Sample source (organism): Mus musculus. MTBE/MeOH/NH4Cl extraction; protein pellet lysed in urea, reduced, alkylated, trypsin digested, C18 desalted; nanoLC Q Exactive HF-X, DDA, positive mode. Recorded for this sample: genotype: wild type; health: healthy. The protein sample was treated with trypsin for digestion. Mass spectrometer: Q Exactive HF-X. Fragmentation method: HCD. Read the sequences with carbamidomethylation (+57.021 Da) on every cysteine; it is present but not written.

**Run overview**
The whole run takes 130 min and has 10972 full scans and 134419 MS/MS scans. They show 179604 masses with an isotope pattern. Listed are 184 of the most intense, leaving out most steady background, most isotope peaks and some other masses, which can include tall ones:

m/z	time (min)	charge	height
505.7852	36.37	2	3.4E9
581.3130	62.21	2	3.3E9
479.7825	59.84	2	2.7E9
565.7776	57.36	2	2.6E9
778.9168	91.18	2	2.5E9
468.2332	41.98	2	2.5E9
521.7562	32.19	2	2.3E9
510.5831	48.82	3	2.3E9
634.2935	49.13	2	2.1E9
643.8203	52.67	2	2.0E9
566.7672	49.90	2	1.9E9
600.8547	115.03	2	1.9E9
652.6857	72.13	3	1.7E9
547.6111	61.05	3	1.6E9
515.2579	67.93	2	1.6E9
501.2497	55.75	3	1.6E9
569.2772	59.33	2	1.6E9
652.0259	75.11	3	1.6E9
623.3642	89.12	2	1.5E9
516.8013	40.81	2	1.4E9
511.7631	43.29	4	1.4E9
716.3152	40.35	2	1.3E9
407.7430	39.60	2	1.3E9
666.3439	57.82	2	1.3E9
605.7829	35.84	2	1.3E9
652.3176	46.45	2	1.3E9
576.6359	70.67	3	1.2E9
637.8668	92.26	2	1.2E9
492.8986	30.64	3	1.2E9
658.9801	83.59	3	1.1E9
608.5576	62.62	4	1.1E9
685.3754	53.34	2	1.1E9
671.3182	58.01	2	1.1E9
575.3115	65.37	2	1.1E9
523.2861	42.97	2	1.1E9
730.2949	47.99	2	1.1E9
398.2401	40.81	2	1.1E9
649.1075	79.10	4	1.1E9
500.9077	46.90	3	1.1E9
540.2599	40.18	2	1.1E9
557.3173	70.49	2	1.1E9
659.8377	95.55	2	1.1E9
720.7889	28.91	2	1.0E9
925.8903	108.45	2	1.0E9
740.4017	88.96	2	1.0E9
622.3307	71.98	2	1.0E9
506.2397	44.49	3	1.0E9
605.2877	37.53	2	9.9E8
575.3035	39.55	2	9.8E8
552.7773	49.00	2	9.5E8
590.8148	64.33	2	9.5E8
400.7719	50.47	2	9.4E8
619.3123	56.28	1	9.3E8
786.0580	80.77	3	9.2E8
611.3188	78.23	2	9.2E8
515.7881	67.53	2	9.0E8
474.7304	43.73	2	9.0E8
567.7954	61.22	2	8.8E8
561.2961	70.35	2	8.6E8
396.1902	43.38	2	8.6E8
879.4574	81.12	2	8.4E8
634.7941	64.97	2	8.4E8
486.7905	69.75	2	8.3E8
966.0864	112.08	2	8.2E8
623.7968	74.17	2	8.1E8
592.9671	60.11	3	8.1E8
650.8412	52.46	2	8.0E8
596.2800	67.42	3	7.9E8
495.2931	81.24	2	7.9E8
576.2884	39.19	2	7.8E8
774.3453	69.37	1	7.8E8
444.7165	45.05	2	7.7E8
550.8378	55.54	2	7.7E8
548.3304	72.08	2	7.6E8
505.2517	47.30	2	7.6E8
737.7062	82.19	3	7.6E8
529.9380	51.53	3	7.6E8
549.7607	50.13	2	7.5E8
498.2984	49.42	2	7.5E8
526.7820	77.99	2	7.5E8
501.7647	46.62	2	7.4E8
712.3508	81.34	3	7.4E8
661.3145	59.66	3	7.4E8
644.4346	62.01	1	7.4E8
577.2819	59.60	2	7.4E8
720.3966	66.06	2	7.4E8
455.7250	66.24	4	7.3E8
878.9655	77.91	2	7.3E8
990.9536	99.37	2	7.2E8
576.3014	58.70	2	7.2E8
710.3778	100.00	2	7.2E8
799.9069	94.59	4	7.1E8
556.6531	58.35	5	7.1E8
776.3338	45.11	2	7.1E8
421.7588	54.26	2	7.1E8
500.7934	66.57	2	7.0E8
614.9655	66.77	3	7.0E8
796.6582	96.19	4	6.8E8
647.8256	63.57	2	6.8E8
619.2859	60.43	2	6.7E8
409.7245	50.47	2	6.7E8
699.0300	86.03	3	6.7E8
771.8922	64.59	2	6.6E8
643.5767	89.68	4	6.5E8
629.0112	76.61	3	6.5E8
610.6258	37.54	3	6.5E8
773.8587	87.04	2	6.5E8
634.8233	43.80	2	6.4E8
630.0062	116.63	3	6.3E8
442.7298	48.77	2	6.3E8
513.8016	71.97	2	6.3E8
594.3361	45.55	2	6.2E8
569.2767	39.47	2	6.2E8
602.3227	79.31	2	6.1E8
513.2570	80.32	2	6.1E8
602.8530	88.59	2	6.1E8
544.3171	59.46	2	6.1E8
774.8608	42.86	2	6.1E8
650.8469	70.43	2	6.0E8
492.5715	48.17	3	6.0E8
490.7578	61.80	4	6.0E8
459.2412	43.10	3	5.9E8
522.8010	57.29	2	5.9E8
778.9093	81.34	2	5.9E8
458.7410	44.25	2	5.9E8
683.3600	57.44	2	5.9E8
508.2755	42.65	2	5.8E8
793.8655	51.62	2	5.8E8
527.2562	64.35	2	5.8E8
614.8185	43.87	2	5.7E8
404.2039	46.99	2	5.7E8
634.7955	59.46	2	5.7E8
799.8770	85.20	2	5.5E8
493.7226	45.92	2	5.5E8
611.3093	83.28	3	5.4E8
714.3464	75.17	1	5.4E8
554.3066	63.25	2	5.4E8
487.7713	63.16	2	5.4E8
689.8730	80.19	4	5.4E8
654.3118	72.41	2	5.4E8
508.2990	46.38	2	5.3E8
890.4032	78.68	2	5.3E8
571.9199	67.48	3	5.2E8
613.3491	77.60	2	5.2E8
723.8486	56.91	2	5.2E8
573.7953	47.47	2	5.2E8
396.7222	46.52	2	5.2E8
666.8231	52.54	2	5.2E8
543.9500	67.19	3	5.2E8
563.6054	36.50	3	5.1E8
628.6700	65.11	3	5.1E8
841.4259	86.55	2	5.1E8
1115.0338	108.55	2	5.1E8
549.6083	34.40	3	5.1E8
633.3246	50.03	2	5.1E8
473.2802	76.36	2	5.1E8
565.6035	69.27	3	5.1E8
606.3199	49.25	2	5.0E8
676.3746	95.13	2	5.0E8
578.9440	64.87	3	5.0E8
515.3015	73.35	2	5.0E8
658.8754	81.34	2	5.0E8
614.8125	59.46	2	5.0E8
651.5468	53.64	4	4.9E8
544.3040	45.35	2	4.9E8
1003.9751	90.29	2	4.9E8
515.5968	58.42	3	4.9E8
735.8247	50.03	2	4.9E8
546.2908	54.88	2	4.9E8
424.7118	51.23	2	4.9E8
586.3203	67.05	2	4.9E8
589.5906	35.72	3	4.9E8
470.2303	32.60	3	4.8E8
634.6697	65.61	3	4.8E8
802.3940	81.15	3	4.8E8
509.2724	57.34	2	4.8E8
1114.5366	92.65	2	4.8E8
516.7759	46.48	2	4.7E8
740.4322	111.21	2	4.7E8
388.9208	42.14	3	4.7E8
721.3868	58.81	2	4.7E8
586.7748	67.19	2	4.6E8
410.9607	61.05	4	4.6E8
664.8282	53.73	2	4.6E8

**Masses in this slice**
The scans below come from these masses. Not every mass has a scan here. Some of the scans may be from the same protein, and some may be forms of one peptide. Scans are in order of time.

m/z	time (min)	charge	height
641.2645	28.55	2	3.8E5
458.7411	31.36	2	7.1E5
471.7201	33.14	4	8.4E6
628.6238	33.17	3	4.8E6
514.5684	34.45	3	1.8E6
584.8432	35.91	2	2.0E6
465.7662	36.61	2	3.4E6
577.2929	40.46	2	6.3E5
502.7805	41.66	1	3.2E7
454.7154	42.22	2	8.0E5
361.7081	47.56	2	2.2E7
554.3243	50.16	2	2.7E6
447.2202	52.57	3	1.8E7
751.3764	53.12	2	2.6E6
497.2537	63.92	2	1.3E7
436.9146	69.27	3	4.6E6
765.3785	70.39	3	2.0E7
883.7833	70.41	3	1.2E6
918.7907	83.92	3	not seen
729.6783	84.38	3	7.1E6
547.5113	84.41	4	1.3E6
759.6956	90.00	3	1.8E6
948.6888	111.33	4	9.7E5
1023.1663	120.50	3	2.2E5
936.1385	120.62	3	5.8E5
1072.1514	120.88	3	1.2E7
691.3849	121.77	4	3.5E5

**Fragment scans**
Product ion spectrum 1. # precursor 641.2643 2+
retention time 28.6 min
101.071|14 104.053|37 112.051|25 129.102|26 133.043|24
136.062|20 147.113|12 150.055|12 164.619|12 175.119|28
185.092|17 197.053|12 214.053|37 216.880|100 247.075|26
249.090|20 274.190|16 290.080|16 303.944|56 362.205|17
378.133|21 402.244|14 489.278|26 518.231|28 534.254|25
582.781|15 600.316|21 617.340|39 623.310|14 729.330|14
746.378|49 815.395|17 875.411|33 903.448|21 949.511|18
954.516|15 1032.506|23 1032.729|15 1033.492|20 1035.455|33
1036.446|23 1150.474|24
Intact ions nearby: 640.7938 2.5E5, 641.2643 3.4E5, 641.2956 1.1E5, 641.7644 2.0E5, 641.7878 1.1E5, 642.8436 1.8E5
Match: MDCEEQSQVR
ID confidence: secure, 99%
Lower-ranked matches: none in contention
Protein: Collagen alpha-1(XV) chain (Col15a1, O35206)
Ions assigned: 101.071 [Q immonium] | 104.053 [M immonium] | 133.043 [C(cam) immonium] | 175.119 [y(1)] | 247.075 [b(2)] | 274.190 [y(2)] | 402.244 [y(3)] | 489.278 [y(4)] | 518.231 [y(8)²⁺] | 600.316 [y(5)-NH3] | 617.340 [y(5)] | 746.378 [y(6)] | 875.411 [y(7)] | 1035.455 [y(8)] | 1150.474 [y(9)]

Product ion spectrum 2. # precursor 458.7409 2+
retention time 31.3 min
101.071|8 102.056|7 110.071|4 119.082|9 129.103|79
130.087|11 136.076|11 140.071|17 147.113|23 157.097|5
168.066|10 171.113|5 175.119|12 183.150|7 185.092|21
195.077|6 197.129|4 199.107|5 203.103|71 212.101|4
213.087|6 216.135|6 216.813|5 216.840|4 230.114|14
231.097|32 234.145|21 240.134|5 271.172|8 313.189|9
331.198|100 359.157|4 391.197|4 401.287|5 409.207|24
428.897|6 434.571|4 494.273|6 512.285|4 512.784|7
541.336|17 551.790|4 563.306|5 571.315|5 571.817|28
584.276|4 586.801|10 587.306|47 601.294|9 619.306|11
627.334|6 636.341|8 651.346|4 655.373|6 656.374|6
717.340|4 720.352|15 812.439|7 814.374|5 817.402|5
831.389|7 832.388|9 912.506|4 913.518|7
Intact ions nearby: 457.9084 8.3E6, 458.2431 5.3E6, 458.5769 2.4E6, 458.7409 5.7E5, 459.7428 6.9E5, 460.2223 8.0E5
Match: VPTTVEDR
ID confidence: probable, 90%
Lower-ranked matches: none in contention
Protein: Golgi reassembly-stacking protein 2 (Gorasp2, Q99JX3)
Ions assigned: 102.056 [E immonium] | 175.119 [y(1)] | 197.129 [b(2)] | 409.207 [y(7)²⁺] | 601.294 [y(5)-H2O] | 619.306 [y(5)] | 627.334 [b(6)] | 720.352 [y(6)] | 817.402 [y(7)]

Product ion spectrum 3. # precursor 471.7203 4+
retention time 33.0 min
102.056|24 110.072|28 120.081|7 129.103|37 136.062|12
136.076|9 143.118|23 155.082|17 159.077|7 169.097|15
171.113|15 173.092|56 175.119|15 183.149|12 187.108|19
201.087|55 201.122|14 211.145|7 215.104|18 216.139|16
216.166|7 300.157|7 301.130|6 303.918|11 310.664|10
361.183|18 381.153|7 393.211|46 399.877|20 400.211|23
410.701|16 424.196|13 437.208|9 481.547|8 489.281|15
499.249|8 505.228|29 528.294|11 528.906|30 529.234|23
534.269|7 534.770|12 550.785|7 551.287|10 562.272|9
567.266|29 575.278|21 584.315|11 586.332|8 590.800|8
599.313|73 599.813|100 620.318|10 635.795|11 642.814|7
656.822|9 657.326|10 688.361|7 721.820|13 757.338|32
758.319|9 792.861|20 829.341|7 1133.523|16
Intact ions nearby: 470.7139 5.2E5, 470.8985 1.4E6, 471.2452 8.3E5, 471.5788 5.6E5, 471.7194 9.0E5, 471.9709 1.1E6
Match: AEVAAGDHPTDAEMKGER
ID confidence: secure, 99%
Lower-ranked matches: none in contention
Protein: Peptidyl-prolyl cis-trans isomerase FKBP4 (Fkbp4, P30416)
Ions assigned: 102.056 [E immonium] | 110.072 [H immonium] | 173.092 [a(2)] | 175.119 [y(1)] | 201.087 [b(2)] | 300.157 [b(3)] | 310.664 [y(5)²⁺] | 361.183 [y(3)] | 381.153 [internal AGDH] | 410.701 [y(7)²⁺] | 424.196 [y(11)³⁺] | 481.547 [y(13)³⁺] | 489.281 [y(4)] | 499.249 [b(6)] | 505.228 [y(14)³⁺] | 528.906 [y(15)³⁺] | 567.266 [y(10)²⁺] | 620.318 [y(5)] | 635.795 [y(11)²⁺] | 721.820 [y(13)²⁺] | 757.338 [y(14)²⁺] | 792.861 [y(15)²⁺] | 1133.523 [y(10)]

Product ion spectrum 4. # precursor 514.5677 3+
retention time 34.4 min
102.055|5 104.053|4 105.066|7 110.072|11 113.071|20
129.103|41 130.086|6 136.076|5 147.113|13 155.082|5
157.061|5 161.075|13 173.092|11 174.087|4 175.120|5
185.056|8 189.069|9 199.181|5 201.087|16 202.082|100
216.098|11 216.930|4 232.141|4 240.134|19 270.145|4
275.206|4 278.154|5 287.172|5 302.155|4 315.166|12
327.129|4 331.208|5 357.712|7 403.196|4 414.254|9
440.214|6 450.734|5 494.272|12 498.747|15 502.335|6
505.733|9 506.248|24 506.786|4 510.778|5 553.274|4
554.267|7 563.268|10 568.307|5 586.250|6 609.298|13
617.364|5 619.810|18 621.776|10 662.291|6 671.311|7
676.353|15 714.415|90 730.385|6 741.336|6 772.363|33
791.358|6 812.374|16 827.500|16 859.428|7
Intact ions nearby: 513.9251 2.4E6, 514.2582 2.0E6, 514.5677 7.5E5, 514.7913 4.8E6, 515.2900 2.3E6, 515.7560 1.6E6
Relative to scan 3, the neutral mass is about 342.17 Da lighter. Recurring here: that scan's b(2). Moved by the same mass, divided by the ion's charge: that scan's y(4) to 147.113 (y(1) here), y(5) to 278.154 (y(2) here), y(10) to 791.358 (y(7) here), y(15)²⁺ to 621.776 (y(12)²⁺ here).
Match: AEVAAGDHPTDAEMK
ID confidence: probable, 90%
Lower-ranked matches: none in contention
Protein: Peptidyl-prolyl cis-trans isomerase FKBP4 (Fkbp4, P30416)
Ions assigned: 102.055 [E immonium] | 104.053 [M immonium] | 110.072 [H immonium] | 129.103 [y(1)-H2O] | 130.086 [y(1)-NH3] | 147.113 [y(1)] | 173.092 [a(2)] | 201.087 [b(2)] | 278.154 [y(2)] | 621.776 [y(12)²⁺] | 671.311 [y(13)²⁺] | 791.358 [y(7)]
Looks chimeric with: EKYDYVGR (2+, m/z 515.25): 175.120 [y(1)] | 232.141 [y(2)] | 331.208 [y(3)] | 494.272 [y(4)] | 609.298 [y(5)] | 772.363 [y(6)]

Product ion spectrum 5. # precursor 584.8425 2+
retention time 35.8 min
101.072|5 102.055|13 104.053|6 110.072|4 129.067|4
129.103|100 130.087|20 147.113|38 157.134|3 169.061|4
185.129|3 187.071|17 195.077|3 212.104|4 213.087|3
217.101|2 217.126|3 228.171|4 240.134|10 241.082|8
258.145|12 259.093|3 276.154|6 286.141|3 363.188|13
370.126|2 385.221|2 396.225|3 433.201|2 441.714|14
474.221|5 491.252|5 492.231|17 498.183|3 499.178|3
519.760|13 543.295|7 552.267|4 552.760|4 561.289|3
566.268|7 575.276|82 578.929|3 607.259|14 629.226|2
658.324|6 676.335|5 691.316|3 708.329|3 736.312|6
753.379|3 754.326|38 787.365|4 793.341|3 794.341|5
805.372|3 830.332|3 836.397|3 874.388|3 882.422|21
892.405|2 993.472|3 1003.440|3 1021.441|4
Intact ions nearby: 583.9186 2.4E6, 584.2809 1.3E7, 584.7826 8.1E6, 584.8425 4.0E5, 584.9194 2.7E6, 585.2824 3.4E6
Match: no confident match

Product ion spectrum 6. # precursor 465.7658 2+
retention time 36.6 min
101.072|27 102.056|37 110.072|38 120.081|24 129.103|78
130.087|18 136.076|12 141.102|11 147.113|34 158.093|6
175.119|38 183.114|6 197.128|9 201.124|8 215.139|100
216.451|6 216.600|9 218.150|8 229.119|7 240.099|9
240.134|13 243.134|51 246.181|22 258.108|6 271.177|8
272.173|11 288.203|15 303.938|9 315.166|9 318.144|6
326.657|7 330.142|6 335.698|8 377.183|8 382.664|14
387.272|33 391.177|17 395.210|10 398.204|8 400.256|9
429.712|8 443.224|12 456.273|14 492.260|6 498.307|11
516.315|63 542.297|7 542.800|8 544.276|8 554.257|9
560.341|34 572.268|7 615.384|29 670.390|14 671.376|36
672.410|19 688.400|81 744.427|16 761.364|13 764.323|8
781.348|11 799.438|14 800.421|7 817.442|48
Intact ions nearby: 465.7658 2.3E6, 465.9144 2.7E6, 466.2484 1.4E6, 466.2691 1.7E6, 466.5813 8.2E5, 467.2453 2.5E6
Match: LEQSNIVK
ID confidence: secure, 99%
Lower-ranked matches: none in contention
Protein: Peptidyl-prolyl cis-trans isomerase FKBP4 (Fkbp4, P30416)
Ions assigned: 101.072 [Q immonium] | 102.056 [E immonium] | 129.103 [y(1)-H2O] | 130.087 [y(1)-NH3] | 147.113 [y(1)] | 215.139 [a(2)] | 240.099 [internal EQ-H2O] | 243.134 [b(2)] | 246.181 [y(2)] | 258.108 [internal EQ] | 315.166 [internal SNI] | 330.142 [internal QSN] | 335.698 [y(6)-H2O²⁺] | 443.224 [internal QSNI] | 544.276 [a(5)] | 554.257 [b(5)-H2O] | 560.341 [y(5)] | 572.268 [b(5)] | 670.390 [y(6)-H2O] | 671.376 [y(6)-NH3] | 688.400 [y(6)] | 799.438 [y(7)-H2O] | 800.421 [y(7)-NH3] | 817.442 [y(7)]
Looks chimeric with: KEHQEEVEVLR (3+, m/z 465.91): 175.119 [y(1)] | 288.203 [y(2)] | 387.272 [y(3)] | 516.315 [y(4)] | 615.384 [y(5)] | 744.427 [y(6)] | 781.348 [b(6)]

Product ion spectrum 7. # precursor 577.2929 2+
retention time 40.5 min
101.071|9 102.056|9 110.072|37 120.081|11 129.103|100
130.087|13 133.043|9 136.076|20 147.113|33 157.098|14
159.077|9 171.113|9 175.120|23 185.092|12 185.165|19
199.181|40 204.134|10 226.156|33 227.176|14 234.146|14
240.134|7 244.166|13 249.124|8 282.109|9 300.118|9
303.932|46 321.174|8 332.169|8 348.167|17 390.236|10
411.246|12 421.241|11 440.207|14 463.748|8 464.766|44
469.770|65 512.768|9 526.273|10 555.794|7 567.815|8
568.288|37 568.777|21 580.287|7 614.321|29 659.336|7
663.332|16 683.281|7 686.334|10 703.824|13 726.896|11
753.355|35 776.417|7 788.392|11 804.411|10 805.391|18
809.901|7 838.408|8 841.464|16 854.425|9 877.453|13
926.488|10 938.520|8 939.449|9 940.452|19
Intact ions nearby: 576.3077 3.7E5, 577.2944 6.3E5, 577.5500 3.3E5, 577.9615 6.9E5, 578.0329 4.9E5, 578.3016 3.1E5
Match: EFTLHDHVR
ID confidence: secure, 99%
Lower-ranked matches: none in contention
Protein: Galactoside alpha-(1,2)-fucosyltransferase 2 (Fut2, Q9JL27) (or a close relative)
Ions assigned: 102.056 [a(1)] | 110.072 [H immonium] | 120.081 [F immonium] | 175.120 [y(1)] | 249.124 [a(2)] | 332.169 [y(5)²⁺] | 411.246 [y(3)] | 512.768 [y(8)²⁺] | 526.273 [y(4)] | 568.288 [prec-H2O²⁺] | 568.777 [prec-NH3²⁺] | 663.332 [y(5)] | 776.417 [y(6)]

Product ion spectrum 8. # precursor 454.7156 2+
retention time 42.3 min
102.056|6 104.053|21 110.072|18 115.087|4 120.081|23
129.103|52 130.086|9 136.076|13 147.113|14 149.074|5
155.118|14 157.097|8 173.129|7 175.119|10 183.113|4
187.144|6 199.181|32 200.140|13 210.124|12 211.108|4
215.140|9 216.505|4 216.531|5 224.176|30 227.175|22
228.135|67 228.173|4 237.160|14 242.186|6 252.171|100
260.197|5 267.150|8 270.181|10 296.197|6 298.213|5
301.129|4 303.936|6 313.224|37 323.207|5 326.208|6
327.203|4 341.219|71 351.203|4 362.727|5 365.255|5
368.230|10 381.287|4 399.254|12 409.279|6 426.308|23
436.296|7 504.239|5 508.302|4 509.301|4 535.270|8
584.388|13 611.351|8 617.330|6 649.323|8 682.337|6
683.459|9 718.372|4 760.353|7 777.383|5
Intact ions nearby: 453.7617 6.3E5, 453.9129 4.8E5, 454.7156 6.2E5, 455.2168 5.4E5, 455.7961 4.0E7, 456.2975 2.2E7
Match: MQEEMIK
ID confidence: favoured, 75%
Lower-ranked matches: none of these [outside chance, 25%]
Protein: Tyrosine-protein kinase Fer (Fer, P70451), if the peptide is right
Ions assigned: 102.056 [E immonium] | 104.053 [M immonium] | 129.103 [y(1)-H2O] | 130.086 [y(1)-NH3] | 147.113 [y(1)] | 242.186 [y(2)-H2O] | 260.197 [y(2)] | 649.323 [y(5)] | 760.353 [y(6)-NH3] | 777.383 [y(6)]

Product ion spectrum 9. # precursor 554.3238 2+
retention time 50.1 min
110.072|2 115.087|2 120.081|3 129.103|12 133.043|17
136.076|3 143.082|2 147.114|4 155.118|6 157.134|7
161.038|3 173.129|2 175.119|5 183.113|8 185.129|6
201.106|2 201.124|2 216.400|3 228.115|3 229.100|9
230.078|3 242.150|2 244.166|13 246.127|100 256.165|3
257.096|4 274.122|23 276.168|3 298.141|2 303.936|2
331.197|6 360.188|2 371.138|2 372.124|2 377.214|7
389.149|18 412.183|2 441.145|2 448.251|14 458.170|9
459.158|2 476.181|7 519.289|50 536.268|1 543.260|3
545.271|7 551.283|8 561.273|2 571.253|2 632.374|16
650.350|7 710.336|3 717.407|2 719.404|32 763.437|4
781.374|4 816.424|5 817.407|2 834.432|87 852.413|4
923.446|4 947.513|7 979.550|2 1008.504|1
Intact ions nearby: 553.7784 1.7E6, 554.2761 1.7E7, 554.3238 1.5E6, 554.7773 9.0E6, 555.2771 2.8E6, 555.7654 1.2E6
Match: KYVSISVPSK
ID confidence: outside chance, 30%
Lower-ranked matches: none of these [favoured, 70%]
Protein: Adenosine 3'-phospho 5'-phosphosulfate transporter 2 (Slc35b3, Q922Q5), if the peptide is right
Ions assigned: 129.103 [y(1)-H2O] | 136.076 [Y immonium] | 147.114 [y(1)] | 331.197 [y(3)] | 717.407 [y(7)] | 979.550 [y(9)]
Looks chimeric with: CLDSIAATTR (2+, m/z 554.28): 175.119 [y(1)] | 274.122 [b(2)] | 276.168 [y(2)] | 377.214 [y(3)] | 389.149 [b(3)] | 448.251 [y(4)] | 476.181 [b(4)] | 519.289 [y(5)] | 632.374 [y(6)] | 719.404 [y(7)] | 834.432 [y(8)] | 947.513 [y(9)]

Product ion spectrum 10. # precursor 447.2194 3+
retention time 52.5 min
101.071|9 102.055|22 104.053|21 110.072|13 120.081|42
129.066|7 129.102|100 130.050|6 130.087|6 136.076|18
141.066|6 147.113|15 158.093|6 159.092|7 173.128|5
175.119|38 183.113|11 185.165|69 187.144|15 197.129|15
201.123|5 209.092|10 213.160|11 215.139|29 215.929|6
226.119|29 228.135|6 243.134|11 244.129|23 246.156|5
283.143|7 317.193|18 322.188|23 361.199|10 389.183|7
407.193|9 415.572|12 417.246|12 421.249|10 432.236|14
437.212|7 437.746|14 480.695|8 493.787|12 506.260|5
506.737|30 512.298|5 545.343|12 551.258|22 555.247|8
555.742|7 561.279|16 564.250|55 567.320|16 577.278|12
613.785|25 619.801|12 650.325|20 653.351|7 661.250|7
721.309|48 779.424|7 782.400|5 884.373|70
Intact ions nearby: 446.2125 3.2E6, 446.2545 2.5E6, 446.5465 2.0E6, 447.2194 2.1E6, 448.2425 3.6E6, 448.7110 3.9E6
Match: LVDKYCEAWR
ID confidence: secure, 99%
Lower-ranked matches: none in contention
Protein: Collagen alpha-1(XV) chain (Col15a1, O35206)
Ions assigned: 102.055 [E immonium] | 136.076 [Y immonium] | 158.093 [y(1)-NH3] | 159.092 [W immonium] | 175.119 [y(1)] | 185.165 [a(2)] | 213.160 [b(2)] | 361.199 [y(2)] | 407.193 [internal DKY] | 432.236 [y(3)] | 506.260 [internal VDKY] | 506.737 [y(7)²⁺] | 555.247 [y(8)-H2O²⁺] | 555.742 [y(8)-NH3²⁺] | 561.279 [y(4)] | 564.250 [y(8)²⁺] | 613.785 [y(9)²⁺] | 721.309 [y(5)] | 884.373 [y(6)]

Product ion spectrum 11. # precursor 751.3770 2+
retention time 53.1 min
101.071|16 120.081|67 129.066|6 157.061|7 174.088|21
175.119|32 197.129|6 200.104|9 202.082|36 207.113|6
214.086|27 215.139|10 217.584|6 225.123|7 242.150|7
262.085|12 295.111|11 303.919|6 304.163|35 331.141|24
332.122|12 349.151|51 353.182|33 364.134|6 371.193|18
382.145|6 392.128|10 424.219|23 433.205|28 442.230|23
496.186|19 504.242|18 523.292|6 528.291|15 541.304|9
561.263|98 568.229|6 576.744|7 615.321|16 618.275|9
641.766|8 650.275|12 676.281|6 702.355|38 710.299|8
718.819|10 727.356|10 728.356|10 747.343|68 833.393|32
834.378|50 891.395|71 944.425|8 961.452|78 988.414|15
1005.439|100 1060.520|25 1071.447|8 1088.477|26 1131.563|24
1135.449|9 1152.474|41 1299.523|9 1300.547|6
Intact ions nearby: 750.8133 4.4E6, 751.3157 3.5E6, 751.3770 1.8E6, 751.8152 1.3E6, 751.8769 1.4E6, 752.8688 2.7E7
Match: ELQAVQMSSPNAAR
ID confidence: secure, 99%
Lower-ranked matches: none in contention
Protein: Galactoside alpha-(1,2)-fucosyltransferase 2 (Fut2, Q9JL27)
Ions assigned: 101.071 [Q immonium] | 175.119 [y(1)] | 215.139 [a(2)] | 225.123 [b(2)-H2O] | 353.182 [b(3)-H2O] | 371.193 [b(3)] | 424.219 [b(4)-H2O] | 442.230 [b(4)] | 523.292 [b(5)-H2O] | 528.291 [y(5)] | 541.304 [b(5)] | 615.321 [y(6)] | 702.355 [y(7)] | 833.393 [y(8)] | 944.425 [y(9)-NH3] | 961.452 [y(9)] | 1060.520 [y(10)] | 1131.563 [y(11)]
Looks chimeric with: NSFM[Oxidation]NGSWGAEER (2+, m/z 750.81): 202.082 [b(2)] | 304.163 [y(2)] | 349.151 [b(3)] | 433.205 [y(3)] | 496.186 [b(4)] | 504.242 [y(4)] | 561.263 [y(5)] | 747.343 [y(6)] | 834.378 [y(7)] | 891.395 [y(8)] | 1005.439 [y(9)] | 1152.474 [y(10)]

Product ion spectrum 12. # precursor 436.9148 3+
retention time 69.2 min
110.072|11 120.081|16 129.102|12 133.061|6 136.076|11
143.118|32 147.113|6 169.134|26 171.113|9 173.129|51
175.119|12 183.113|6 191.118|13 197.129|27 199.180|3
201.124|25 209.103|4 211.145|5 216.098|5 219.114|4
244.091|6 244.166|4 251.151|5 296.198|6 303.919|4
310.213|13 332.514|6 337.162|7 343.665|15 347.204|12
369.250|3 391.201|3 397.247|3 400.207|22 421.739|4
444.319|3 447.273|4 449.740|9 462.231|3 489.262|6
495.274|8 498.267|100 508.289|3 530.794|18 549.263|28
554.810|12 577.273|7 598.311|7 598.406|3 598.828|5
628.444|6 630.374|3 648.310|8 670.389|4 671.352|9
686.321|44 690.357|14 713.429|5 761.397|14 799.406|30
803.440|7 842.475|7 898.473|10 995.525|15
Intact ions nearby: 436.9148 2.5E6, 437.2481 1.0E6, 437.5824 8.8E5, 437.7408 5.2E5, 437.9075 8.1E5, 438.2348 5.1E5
Match: ISLPVLHSDTAR
ID confidence: secure, 99%
Lower-ranked matches: none in contention
Protein: Galactoside alpha-(1,2)-fucosyltransferase 2 (Fut2, Q9JL27)
Ions assigned: 110.072 [H immonium] | 169.134 [internal PV-CO] | 173.129 [a(2)] | 175.119 [y(1)] | 183.113 [b(2)-H2O] | 197.129 [internal PV] | 201.124 [b(2)] | 211.145 [internal LP] | 251.151 [internal LH] | 296.198 [b(3)-H2O] | 310.213 [internal LPV] | 332.514 [y(9)³⁺] | 343.665 [y(6)²⁺] | 347.204 [y(3)] | 391.201 [y(7)-H2O²⁺] | 397.247 [internal SLPV] | 400.207 [y(7)²⁺] | 447.273 [internal PVLH] | 449.740 [y(8)²⁺] | 462.231 [y(4)] | 489.262 [y(9)-H2O²⁺] | 498.267 [y(9)²⁺] | 549.263 [y(5)] | 554.810 [y(10)²⁺] | 686.321 [y(6)] | 799.406 [y(7)] | 898.473 [y(8)] | 995.525 [y(9)]

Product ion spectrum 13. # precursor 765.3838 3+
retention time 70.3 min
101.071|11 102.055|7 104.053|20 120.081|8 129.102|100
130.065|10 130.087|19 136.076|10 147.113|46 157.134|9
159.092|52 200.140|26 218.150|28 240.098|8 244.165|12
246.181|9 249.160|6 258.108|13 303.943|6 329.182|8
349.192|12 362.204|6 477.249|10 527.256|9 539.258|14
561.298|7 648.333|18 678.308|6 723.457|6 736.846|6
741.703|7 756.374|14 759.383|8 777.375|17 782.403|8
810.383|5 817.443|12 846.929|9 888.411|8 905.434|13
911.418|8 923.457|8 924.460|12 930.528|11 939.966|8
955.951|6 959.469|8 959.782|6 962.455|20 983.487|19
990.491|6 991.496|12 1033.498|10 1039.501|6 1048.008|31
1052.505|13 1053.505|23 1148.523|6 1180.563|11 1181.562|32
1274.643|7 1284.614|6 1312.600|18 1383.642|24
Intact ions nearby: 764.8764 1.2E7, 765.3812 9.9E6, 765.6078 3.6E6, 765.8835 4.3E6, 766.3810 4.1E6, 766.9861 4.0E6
Compared with scan 6, the neutral mass is about 1363.61 Da heavier. The peaks in common include that scan's y(1), y(2) and y(7).
Match: AKESWEMSSAEKLEQSNIVK
ID confidence: secure, 99%
Lower-ranked matches: none in contention
Protein: Peptidyl-prolyl cis-trans isomerase FKBP4 (Fkbp4, P30416)
Ions assigned: 101.071 [Q immonium] | 102.055 [E immonium] | 104.053 [M immonium] | 129.102 [y(1)-H2O] | 130.087 [y(1)-NH3] | 147.113 [y(1)] | 159.092 [W immonium] | 200.140 [b(2)] | 246.181 [y(2)] | 329.182 [b(3)] | 741.703 [y(19)³⁺] | 759.383 [prec-H2O³⁺] | 782.403 [y(14)²⁺] | 817.443 [y(7)] | 846.929 [y(15)²⁺] | 911.418 [b(16)²⁺] | 930.528 [y(8)] | 939.966 [y(16)²⁺] | 983.487 [y(17)²⁺] | 1039.501 [y(18)-NH3²⁺] | 1048.008 [y(18)²⁺]

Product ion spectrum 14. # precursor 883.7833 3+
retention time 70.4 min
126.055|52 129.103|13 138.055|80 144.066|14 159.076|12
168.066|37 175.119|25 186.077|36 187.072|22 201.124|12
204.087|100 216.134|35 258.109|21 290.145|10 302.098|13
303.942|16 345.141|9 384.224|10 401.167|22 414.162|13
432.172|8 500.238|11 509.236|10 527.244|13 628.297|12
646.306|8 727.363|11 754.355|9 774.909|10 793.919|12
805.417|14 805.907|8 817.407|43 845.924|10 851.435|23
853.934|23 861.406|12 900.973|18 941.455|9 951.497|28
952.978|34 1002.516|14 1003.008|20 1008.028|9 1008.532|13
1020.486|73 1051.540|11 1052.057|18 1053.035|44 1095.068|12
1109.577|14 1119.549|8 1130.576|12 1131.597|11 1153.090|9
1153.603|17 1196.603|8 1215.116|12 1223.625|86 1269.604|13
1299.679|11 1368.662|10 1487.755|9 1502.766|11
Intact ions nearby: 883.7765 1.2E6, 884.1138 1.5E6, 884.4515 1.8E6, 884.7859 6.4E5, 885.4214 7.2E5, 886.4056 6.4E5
Match: ADASSLTVDVTSPASKVPTTVEDR, carrying O-linked sugar of composition HexNAc1 (+203.079 Da) at an undetermined site
ID confidence: probable, 90%
Lower-ranked matches: none in contention
Protein: Golgi reassembly-stacking protein 2 (Gorasp2, Q99JX3)
Ions assigned: 138.055 [oxonium HexNAc fragment] | 144.066 [oxonium HexNAc fragment] | 159.076 [a(2)] | 168.066 [oxonium HexNAc-2H2O] | 175.119 [y(1)] | 186.077 [oxonium HexNAc-H2O] | 187.072 [b(2)] | 201.124 [internal SL] | 204.087 [oxonium HexNAc] | 216.134 [internal SK] | 258.109 [b(3)] | 290.145 [y(2)] | 345.141 [b(4)] | 384.224 [internal PASK] | 414.162 [b(5)-H2O] | 432.172 [b(5)] | 500.238 [y(4)-H2O] | 527.244 [b(6)-H2O] | 628.297 [b(7)-H2O] | 646.306 [b(7)] | 727.363 [b(8)-H2O] | 793.919 [y(15)²⁺] | 817.407 [y(7)] | 851.435 [y(16)²⁺] | 900.973 [y(17)²⁺] | 941.455 [b(10)-H2O] | 951.497 [y(18)²⁺] | 1008.028 [y(19)²⁺] | 1008.532 [y(19)²⁺+i] | 1051.540 [y(20)²⁺] | 1095.068 [y(21)²⁺] | 1130.576 [y(22)²⁺] | 1131.597 [y(10)] | 1223.625 [Y0²⁺] | 1299.679 [y(12)] | 1487.755 [y(14)]

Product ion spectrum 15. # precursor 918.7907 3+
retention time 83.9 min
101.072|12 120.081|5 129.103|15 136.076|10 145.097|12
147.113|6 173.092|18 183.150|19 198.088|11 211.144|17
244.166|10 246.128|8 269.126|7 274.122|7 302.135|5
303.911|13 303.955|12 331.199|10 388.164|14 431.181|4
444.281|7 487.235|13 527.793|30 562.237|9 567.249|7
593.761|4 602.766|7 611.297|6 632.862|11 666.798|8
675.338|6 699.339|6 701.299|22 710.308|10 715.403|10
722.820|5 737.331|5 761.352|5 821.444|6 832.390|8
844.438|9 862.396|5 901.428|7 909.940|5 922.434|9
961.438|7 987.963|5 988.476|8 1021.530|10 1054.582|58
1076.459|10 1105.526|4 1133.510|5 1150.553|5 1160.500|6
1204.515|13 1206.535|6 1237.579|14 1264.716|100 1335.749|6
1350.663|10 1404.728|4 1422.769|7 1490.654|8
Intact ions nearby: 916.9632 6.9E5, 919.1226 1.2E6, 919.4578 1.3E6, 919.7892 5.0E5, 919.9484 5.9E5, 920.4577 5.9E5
Match: TAEEMKAAEN[Deamidated]GAQSAPLPLEGVDISPK
ID confidence: secure, 99%
Lower-ranked matches: none in contention
Protein: Peptidyl-prolyl cis-trans isomerase FKBP4 (Fkbp4, P30416)
Ions assigned: 101.072 [Q immonium] | 129.103 [y(1)-H2O] | 145.097 [a(2)] | 147.113 [y(1)] | 173.092 [b(2)] | 183.150 [internal PL-CO] | 211.144 [internal PL] | 244.166 [y(2)] | 302.135 [b(3)] | 331.199 [y(3)] | 431.181 [b(4)] | 444.281 [y(4)] | 527.793 [y(10)²⁺] | 567.249 [b(11)²⁺] | 593.761 [b(12)-H2O²⁺] | 602.766 [b(12)²⁺] | 632.862 [y(12)²⁺] | 666.798 [b(13)²⁺] | 701.299 [b(14)-H2O²⁺] | 710.308 [b(14)²⁺] | 715.403 [y(7)] | 761.352 [b(7)] | 832.390 [b(8)] | 844.438 [y(8)] | 961.438 [b(9)] | 1054.582 [y(10)] | 1076.459 [b(10)] | 1204.515 [b(12)] | 1264.716 [y(12)] | 1335.749 [y(13)] | 1422.769 [y(14)] | 1490.654 [b(15)]

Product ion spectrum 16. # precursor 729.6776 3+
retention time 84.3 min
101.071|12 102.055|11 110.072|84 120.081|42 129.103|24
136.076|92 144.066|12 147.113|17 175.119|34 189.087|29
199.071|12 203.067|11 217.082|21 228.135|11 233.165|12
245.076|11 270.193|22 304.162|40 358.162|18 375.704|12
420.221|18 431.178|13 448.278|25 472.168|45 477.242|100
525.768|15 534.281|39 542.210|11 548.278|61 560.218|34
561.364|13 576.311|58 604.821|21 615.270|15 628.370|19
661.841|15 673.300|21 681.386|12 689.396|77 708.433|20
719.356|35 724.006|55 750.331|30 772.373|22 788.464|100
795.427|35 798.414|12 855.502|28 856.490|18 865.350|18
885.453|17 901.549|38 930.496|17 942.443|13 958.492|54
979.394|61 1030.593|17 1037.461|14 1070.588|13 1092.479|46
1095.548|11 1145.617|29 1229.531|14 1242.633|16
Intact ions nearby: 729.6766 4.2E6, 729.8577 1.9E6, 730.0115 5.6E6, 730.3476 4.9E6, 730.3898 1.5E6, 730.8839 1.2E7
Match: RIPWQNYHLNDWMEER
ID confidence: secure, 99%
Lower-ranked matches: none in contention
Protein: Galactoside alpha-(1,2)-fucosyltransferase 2 (Fut2, Q9JL27) (or a close relative)
Ions assigned: 101.071 [Q immonium] | 102.055 [E immonium] | 110.072 [H immonium] | 136.076 [Y immonium] | 175.119 [y(1)] | 228.135 [internal LN] | 270.193 [b(2)] | 304.162 [y(2)] | 548.278 [b(8)²⁺] | 604.821 [b(9)²⁺] | 615.270 [y(9)²⁺] | 661.841 [b(10)²⁺] | 681.386 [b(5)] | 719.356 [b(11)²⁺] | 724.006 [prec-NH3³⁺] | 750.331 [y(5)] | 795.427 [b(6)] | 865.350 [y(6)] | 930.496 [a(7)] | 942.443 [b(14)²⁺] | 958.492 [b(7)] | 979.394 [y(7)] | 1092.479 [y(8)] | 1095.548 [b(8)] | 1229.531 [y(9)]

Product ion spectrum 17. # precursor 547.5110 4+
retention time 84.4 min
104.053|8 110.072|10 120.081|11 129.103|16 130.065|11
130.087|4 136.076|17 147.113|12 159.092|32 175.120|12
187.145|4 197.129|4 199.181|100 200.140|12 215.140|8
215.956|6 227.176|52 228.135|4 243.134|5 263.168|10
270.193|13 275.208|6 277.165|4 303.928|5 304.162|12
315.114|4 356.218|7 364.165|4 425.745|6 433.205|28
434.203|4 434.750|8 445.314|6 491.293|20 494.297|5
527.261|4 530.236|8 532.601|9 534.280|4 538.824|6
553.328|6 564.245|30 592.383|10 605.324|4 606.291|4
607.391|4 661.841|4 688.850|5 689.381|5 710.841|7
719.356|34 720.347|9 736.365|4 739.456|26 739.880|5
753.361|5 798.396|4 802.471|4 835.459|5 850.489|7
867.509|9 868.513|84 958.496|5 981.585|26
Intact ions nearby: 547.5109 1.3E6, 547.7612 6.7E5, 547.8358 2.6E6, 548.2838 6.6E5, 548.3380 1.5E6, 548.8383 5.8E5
The same neutral mass as scan 16, at another charge and at about the same time. Recurring here: that scan's b(2), b(7), b(10)²⁺, b(11)²⁺, y(1) and y(2).
Match: RIPWQNYHLNDWMEER
ID confidence: secure, 99%
Lower-ranked matches: none in contention
Protein: Galactoside alpha-(1,2)-fucosyltransferase 2 (Fut2, Q9JL27) (or a close relative)
Ions assigned: 104.053 [M immonium] | 110.072 [H immonium] | 136.076 [Y immonium] | 159.092 [W immonium] | 175.120 [y(1)] | 270.193 [b(2)] | 277.165 [b(4)²⁺] | 304.162 [y(2)] | 433.205 [y(3)] | 553.328 [b(4)] | 564.245 [y(4)] | 661.841 [b(10)²⁺] | 710.841 [b(11)-NH3²⁺] | 719.356 [b(11)²⁺] | 958.496 [b(7)]
Looks chimeric with: ILEFFGLKK (2+, m/z 547.84): 147.113 [y(1)] | 227.176 [b(2)] | 275.208 [y(2)] | 356.218 [b(3)] | 445.314 [y(4)] | 592.383 [y(5)] | 739.456 [y(6)]

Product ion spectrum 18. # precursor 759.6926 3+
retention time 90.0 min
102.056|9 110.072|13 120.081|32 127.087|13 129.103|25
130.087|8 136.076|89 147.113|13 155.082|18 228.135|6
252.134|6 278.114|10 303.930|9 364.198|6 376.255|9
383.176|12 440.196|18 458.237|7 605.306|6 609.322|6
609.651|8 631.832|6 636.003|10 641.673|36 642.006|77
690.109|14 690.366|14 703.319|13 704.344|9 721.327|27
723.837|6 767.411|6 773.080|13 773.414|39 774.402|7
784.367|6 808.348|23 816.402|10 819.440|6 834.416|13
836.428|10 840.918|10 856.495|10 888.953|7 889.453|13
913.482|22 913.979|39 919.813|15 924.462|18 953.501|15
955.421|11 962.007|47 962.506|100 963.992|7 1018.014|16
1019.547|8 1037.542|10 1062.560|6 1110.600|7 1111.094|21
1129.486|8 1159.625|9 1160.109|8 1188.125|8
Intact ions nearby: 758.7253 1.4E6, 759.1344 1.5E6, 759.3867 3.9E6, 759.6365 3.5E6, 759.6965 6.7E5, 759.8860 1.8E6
Match: KIVSWLEYESSFSGEEMQK
ID confidence: probable, 90%
Lower-ranked matches: none in contention
Protein: Peptidyl-prolyl cis-trans isomerase FKBP4 (Fkbp4, P30416)
Ions assigned: 102.056 [E immonium] | 120.081 [F immonium] | 129.103 [y(1)-H2O] | 130.087 [y(1)-NH3] | 136.076 [Y immonium] | 147.113 [y(1)] | 721.327 [y(6)] | 808.348 [y(7)] | 856.495 [b(7)] | 955.421 [y(8)] | 1129.486 [y(10)]
Looks chimeric with: SLGPQLYGVFPEGR (2+, m/z 760.40): 458.237 [y(4)] | 605.306 [y(5)] | 924.462 [y(8)] | 1037.542 [y(9)] | 1062.560 [b(10)] | 1159.625 [b(11)]

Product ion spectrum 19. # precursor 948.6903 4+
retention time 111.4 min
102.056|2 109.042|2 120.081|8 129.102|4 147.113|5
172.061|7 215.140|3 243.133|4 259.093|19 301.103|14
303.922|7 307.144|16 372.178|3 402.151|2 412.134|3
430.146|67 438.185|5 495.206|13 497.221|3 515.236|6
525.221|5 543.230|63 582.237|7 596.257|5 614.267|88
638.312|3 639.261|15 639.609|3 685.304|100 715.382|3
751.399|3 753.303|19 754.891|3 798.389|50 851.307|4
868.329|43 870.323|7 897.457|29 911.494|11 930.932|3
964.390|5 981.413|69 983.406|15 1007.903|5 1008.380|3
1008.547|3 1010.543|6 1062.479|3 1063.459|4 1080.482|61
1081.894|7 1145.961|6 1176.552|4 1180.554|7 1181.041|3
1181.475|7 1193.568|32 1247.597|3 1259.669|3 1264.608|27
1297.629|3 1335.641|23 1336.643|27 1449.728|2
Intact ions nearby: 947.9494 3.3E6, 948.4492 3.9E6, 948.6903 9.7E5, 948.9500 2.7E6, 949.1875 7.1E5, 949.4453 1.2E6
Match: LELEQLKEVFSLAEFCEEEEEERQGDDNFTK as its M+1 isotope
ID confidence: uncertain, 60%
Lower-ranked matches: none of these [uncertain, 40%]
Protein: Protein FAM114A2 (Fam114a2, Q8VE88), if the peptide is right
Ions assigned: 102.056 [E immonium] | 120.081 [F immonium] | 129.102 [y(1)-H2O] | 147.113 [y(1)] | 215.140 [a(2)] | 243.133 [b(2)] | 1007.903 [y(16)²⁺] | 1145.961 [y(18)²⁺] | 1181.475 [y(19)²⁺]

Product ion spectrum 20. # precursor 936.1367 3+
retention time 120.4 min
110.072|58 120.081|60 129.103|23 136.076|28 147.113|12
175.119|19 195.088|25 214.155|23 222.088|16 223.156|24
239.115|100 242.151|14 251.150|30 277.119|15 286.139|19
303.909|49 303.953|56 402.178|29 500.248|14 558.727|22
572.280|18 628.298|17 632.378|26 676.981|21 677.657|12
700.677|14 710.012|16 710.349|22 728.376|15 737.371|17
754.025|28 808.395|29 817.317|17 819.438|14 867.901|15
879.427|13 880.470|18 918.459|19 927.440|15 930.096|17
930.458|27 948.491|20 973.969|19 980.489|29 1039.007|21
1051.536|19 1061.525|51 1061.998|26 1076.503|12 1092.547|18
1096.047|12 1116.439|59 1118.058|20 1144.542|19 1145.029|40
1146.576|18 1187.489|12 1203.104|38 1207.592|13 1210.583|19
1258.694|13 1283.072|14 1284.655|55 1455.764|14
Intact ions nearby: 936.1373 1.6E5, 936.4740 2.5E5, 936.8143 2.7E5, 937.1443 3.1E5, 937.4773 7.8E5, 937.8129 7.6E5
Match: THYGLLFDEFQGLSHLEALEMLSR
ID confidence: probable, 90%
Lower-ranked matches: none in contention
Protein: Protein FAM114A2 (Fam114a2, Q8VE88)
Ions assigned: 110.072 [H immonium] | 120.081 [F immonium] | 136.076 [Y immonium] | 175.119 [y(1)] | 239.115 [b(2)] | 402.178 [b(3)] | 572.280 [b(5)] | 728.376 [y(13)²⁺] | 819.438 [y(7)] | 930.458 [y(16)²⁺] | 948.491 [y(8)] | 1061.525 [y(18)²⁺] | 1076.503 [b(9)] | 1118.058 [y(19)²⁺] | 1203.104 [y(21)²⁺] | 1207.592 [b(21)-H2O²⁺] | 1284.655 [y(22)²⁺] | 1455.764 [y(13)]

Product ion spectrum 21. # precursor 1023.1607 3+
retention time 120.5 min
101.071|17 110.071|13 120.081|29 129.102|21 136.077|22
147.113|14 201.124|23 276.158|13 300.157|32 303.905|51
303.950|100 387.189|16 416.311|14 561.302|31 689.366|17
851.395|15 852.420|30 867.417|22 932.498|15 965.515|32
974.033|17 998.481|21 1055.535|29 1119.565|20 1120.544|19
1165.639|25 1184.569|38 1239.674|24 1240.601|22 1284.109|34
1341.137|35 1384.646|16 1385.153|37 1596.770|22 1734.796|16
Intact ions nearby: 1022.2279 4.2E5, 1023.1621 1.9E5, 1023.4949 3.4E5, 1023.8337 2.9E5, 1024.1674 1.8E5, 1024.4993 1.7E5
Match: ADLSNSLEEIYVHNMGESILYQWVEK
ID confidence: secure, 99%
Lower-ranked matches: none in contention
Protein: Protein IMPACT (Impact, O55091)
Ions assigned: 101.071 [Q immonium] | 110.071 [H immonium] | 129.102 [y(1)-H2O] | 136.077 [Y immonium] | 147.113 [y(1)] | 201.124 [internal LS] | 276.158 [y(2)] | 300.157 [b(3)] | 387.189 [b(4)] | 561.302 [y(4)] | 689.366 [y(5)] | 852.420 [y(6)] | 867.417 [y(14)²⁺] | 965.515 [y(7)] | 998.481 [y(16)²⁺] | 1119.565 [y(18)²⁺] | 1165.639 [y(9)] | 1240.601 [y(20)²⁺] | 1284.109 [y(21)²⁺] | 1341.137 [y(22)²⁺] | 1384.646 [y(23)²⁺] | 1385.153 [y(23)²⁺+i] | 1596.770 [y(13)]

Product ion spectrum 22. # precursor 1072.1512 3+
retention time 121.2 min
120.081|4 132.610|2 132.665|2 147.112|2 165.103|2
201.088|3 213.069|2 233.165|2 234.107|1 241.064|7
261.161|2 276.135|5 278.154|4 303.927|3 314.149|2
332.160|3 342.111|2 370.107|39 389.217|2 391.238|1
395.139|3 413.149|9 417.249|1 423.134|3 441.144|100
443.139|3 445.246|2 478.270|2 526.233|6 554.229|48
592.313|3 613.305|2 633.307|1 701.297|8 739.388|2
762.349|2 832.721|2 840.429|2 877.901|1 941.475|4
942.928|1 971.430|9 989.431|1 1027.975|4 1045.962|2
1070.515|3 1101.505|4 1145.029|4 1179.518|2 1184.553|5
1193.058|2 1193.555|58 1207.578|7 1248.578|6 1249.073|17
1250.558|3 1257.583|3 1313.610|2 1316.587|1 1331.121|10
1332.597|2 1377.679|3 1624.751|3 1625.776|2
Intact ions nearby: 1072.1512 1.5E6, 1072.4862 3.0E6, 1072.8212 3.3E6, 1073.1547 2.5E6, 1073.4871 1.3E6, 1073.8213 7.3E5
Match: none found

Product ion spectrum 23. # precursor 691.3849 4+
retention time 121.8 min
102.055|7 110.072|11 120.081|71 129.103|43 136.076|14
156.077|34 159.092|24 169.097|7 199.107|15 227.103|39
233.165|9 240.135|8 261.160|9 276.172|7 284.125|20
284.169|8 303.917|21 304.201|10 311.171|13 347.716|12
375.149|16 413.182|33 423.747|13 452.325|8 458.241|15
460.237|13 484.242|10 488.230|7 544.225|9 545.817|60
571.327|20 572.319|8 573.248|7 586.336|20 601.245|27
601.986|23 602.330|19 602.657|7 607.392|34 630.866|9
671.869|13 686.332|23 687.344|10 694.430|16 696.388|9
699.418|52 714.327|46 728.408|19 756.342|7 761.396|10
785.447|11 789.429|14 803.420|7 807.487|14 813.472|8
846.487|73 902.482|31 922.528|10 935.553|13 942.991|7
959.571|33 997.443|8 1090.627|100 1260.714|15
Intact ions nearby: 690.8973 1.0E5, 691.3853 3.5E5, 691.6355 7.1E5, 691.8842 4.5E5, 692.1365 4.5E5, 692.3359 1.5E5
Match: IFKPAAAFLPEWMGIPADLSPLLKH
ID confidence: secure, 99%
Lower-ranked matches: none in contention
Protein: Galactoside alpha-(1,2)-fucosyltransferase 2 (Fut2, Q9JL27)
Ions assigned: 102.055 [E immonium] | 110.072 [H immonium] | 120.081 [F immonium] | 156.077 [y(1)] | 159.092 [W immonium] | 169.097 [internal PA] | 199.107 [internal PE-CO] | 227.103 [internal PE] | 233.165 [a(2)] | 240.135 [internal PAA] | 261.160 [b(2)] | 276.172 [internal FK] | 284.125 [internal PAD] | 284.169 [y(2)] | 304.201 [y(5)²⁺] | 311.171 [internal PAAA] | 347.716 [y(6)²⁺] | 375.149 [internal WMG] | 413.182 [internal PEW] | 423.747 [b(8)²⁺] | 452.325 [internal PLLK] | 458.241 [internal PAAAF] | 484.242 [internal PADLS] | 488.230 [internal WMGI] | 544.225 [internal PEWM] | 545.817 [y(10)²⁺] | 571.327 [internal PAAAFL] | 601.245 [internal PEWMG] | 601.986 [y(16)³⁺] | 607.392 [y(5)] | 630.866 [y(12)²⁺] | 694.430 [y(6)] | 696.388 [y(13)²⁺] | 699.418 [b(7)] | 714.327 [internal PEWMGI] | 789.429 [y(14)²⁺] | 846.487 [b(8)] | 902.482 [y(16)²⁺] | 922.528 [y(8)] | 959.571 [b(9)] | 1090.627 [y(10)]

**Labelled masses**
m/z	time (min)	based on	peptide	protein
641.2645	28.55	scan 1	MDCEEQSQVR	Col15a1
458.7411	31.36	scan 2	VPTTVEDR	Gorasp2
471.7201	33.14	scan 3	AEVAAGDHPTDAEMKGER	Fkbp4
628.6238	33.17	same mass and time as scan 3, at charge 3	AEVAAGDHPTDAEMKGER	Fkbp4
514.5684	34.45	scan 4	AEVAAGDHPTDAEMK	Fkbp4
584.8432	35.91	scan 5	unknown	-
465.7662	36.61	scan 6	LEQSNIVK	Fkbp4
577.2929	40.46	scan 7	EFTLHDHVR	Fut2 (or a close relative)
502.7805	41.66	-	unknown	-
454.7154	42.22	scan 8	MQEEMIK (uncertain)	Fer, if the peptide is right
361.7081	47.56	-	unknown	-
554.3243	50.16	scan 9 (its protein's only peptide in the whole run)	KYVSISVPSK (only a guess)	Slc35b3, if the peptide is right (rests on one peptide)
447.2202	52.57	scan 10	LVDKYCEAWR	Col15a1
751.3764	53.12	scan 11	ELQAVQMSSPNAAR	Fut2
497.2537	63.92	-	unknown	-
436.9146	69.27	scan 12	ISLPVLHSDTAR	Fut2
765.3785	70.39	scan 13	AKESWEMSSAEKLEQSNIVK	Fkbp4
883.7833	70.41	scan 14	ADASSLTVDVTSPASKVPTTVEDR and O-linked sugar of composition HexNAc1 (+203.079 Da), position not fixed by the fragments	Gorasp2
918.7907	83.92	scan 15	TAEEMKAAEN[Deamidated]GAQSAPLPLEGVDISPK	Fkbp4
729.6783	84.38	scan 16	RIPWQNYHLNDWMEER	Fut2 (or a close relative)
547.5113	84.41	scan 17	RIPWQNYHLNDWMEER	Fut2 (or a close relative)
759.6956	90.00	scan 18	KIVSWLEYESSFSGEEMQK	Fkbp4
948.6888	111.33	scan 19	LELEQLKEVFSLAEFCEEEEEERQGDDNFTK as its M+1 isotope (uncertain)	Fam114a2, if the peptide is right
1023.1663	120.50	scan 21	ADLSNSLEEIYVHNMGESILYQWVEK	Impact
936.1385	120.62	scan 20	THYGLLFDEFQGLSHLEALEMLSR	Fam114a2
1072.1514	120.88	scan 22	unknown	-
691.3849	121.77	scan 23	IFKPAAAFLPEWMGIPADLSPLLKH	Fut2

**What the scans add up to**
- Scans 1 and 10: 2 peptides of Collagen alpha-1(XV) chain (Col15a1, O35206). These scans cover residues 177-186 and 1313-1322 of its 1367 residues.
- Scans 2 and 14: 2 peptides of Golgi reassembly-stacking protein 2 (Gorasp2, Q99JX3). These scans cover residues 407-430 of its 451 residues.
- Scans 3, 4, 6, 13, 15 and 18: 6 peptides of Peptidyl-prolyl cis-trans isomerase FKBP4 (Fkbp4, P30416). These scans cover residues 2-28, 255-274, 295-313 and 427-444 of its 458 residues.
- Scans 7, 11, 12, 16, 17 and 23: 5 peptides of Galactoside alpha-(1,2)-fucosyltransferase 2 (Fut2, Q9JL27). These scans cover residues 42-55, 113-140, 171-179 and 323-347 of its 347 residues. 2 of the peptides could also come from a close relative.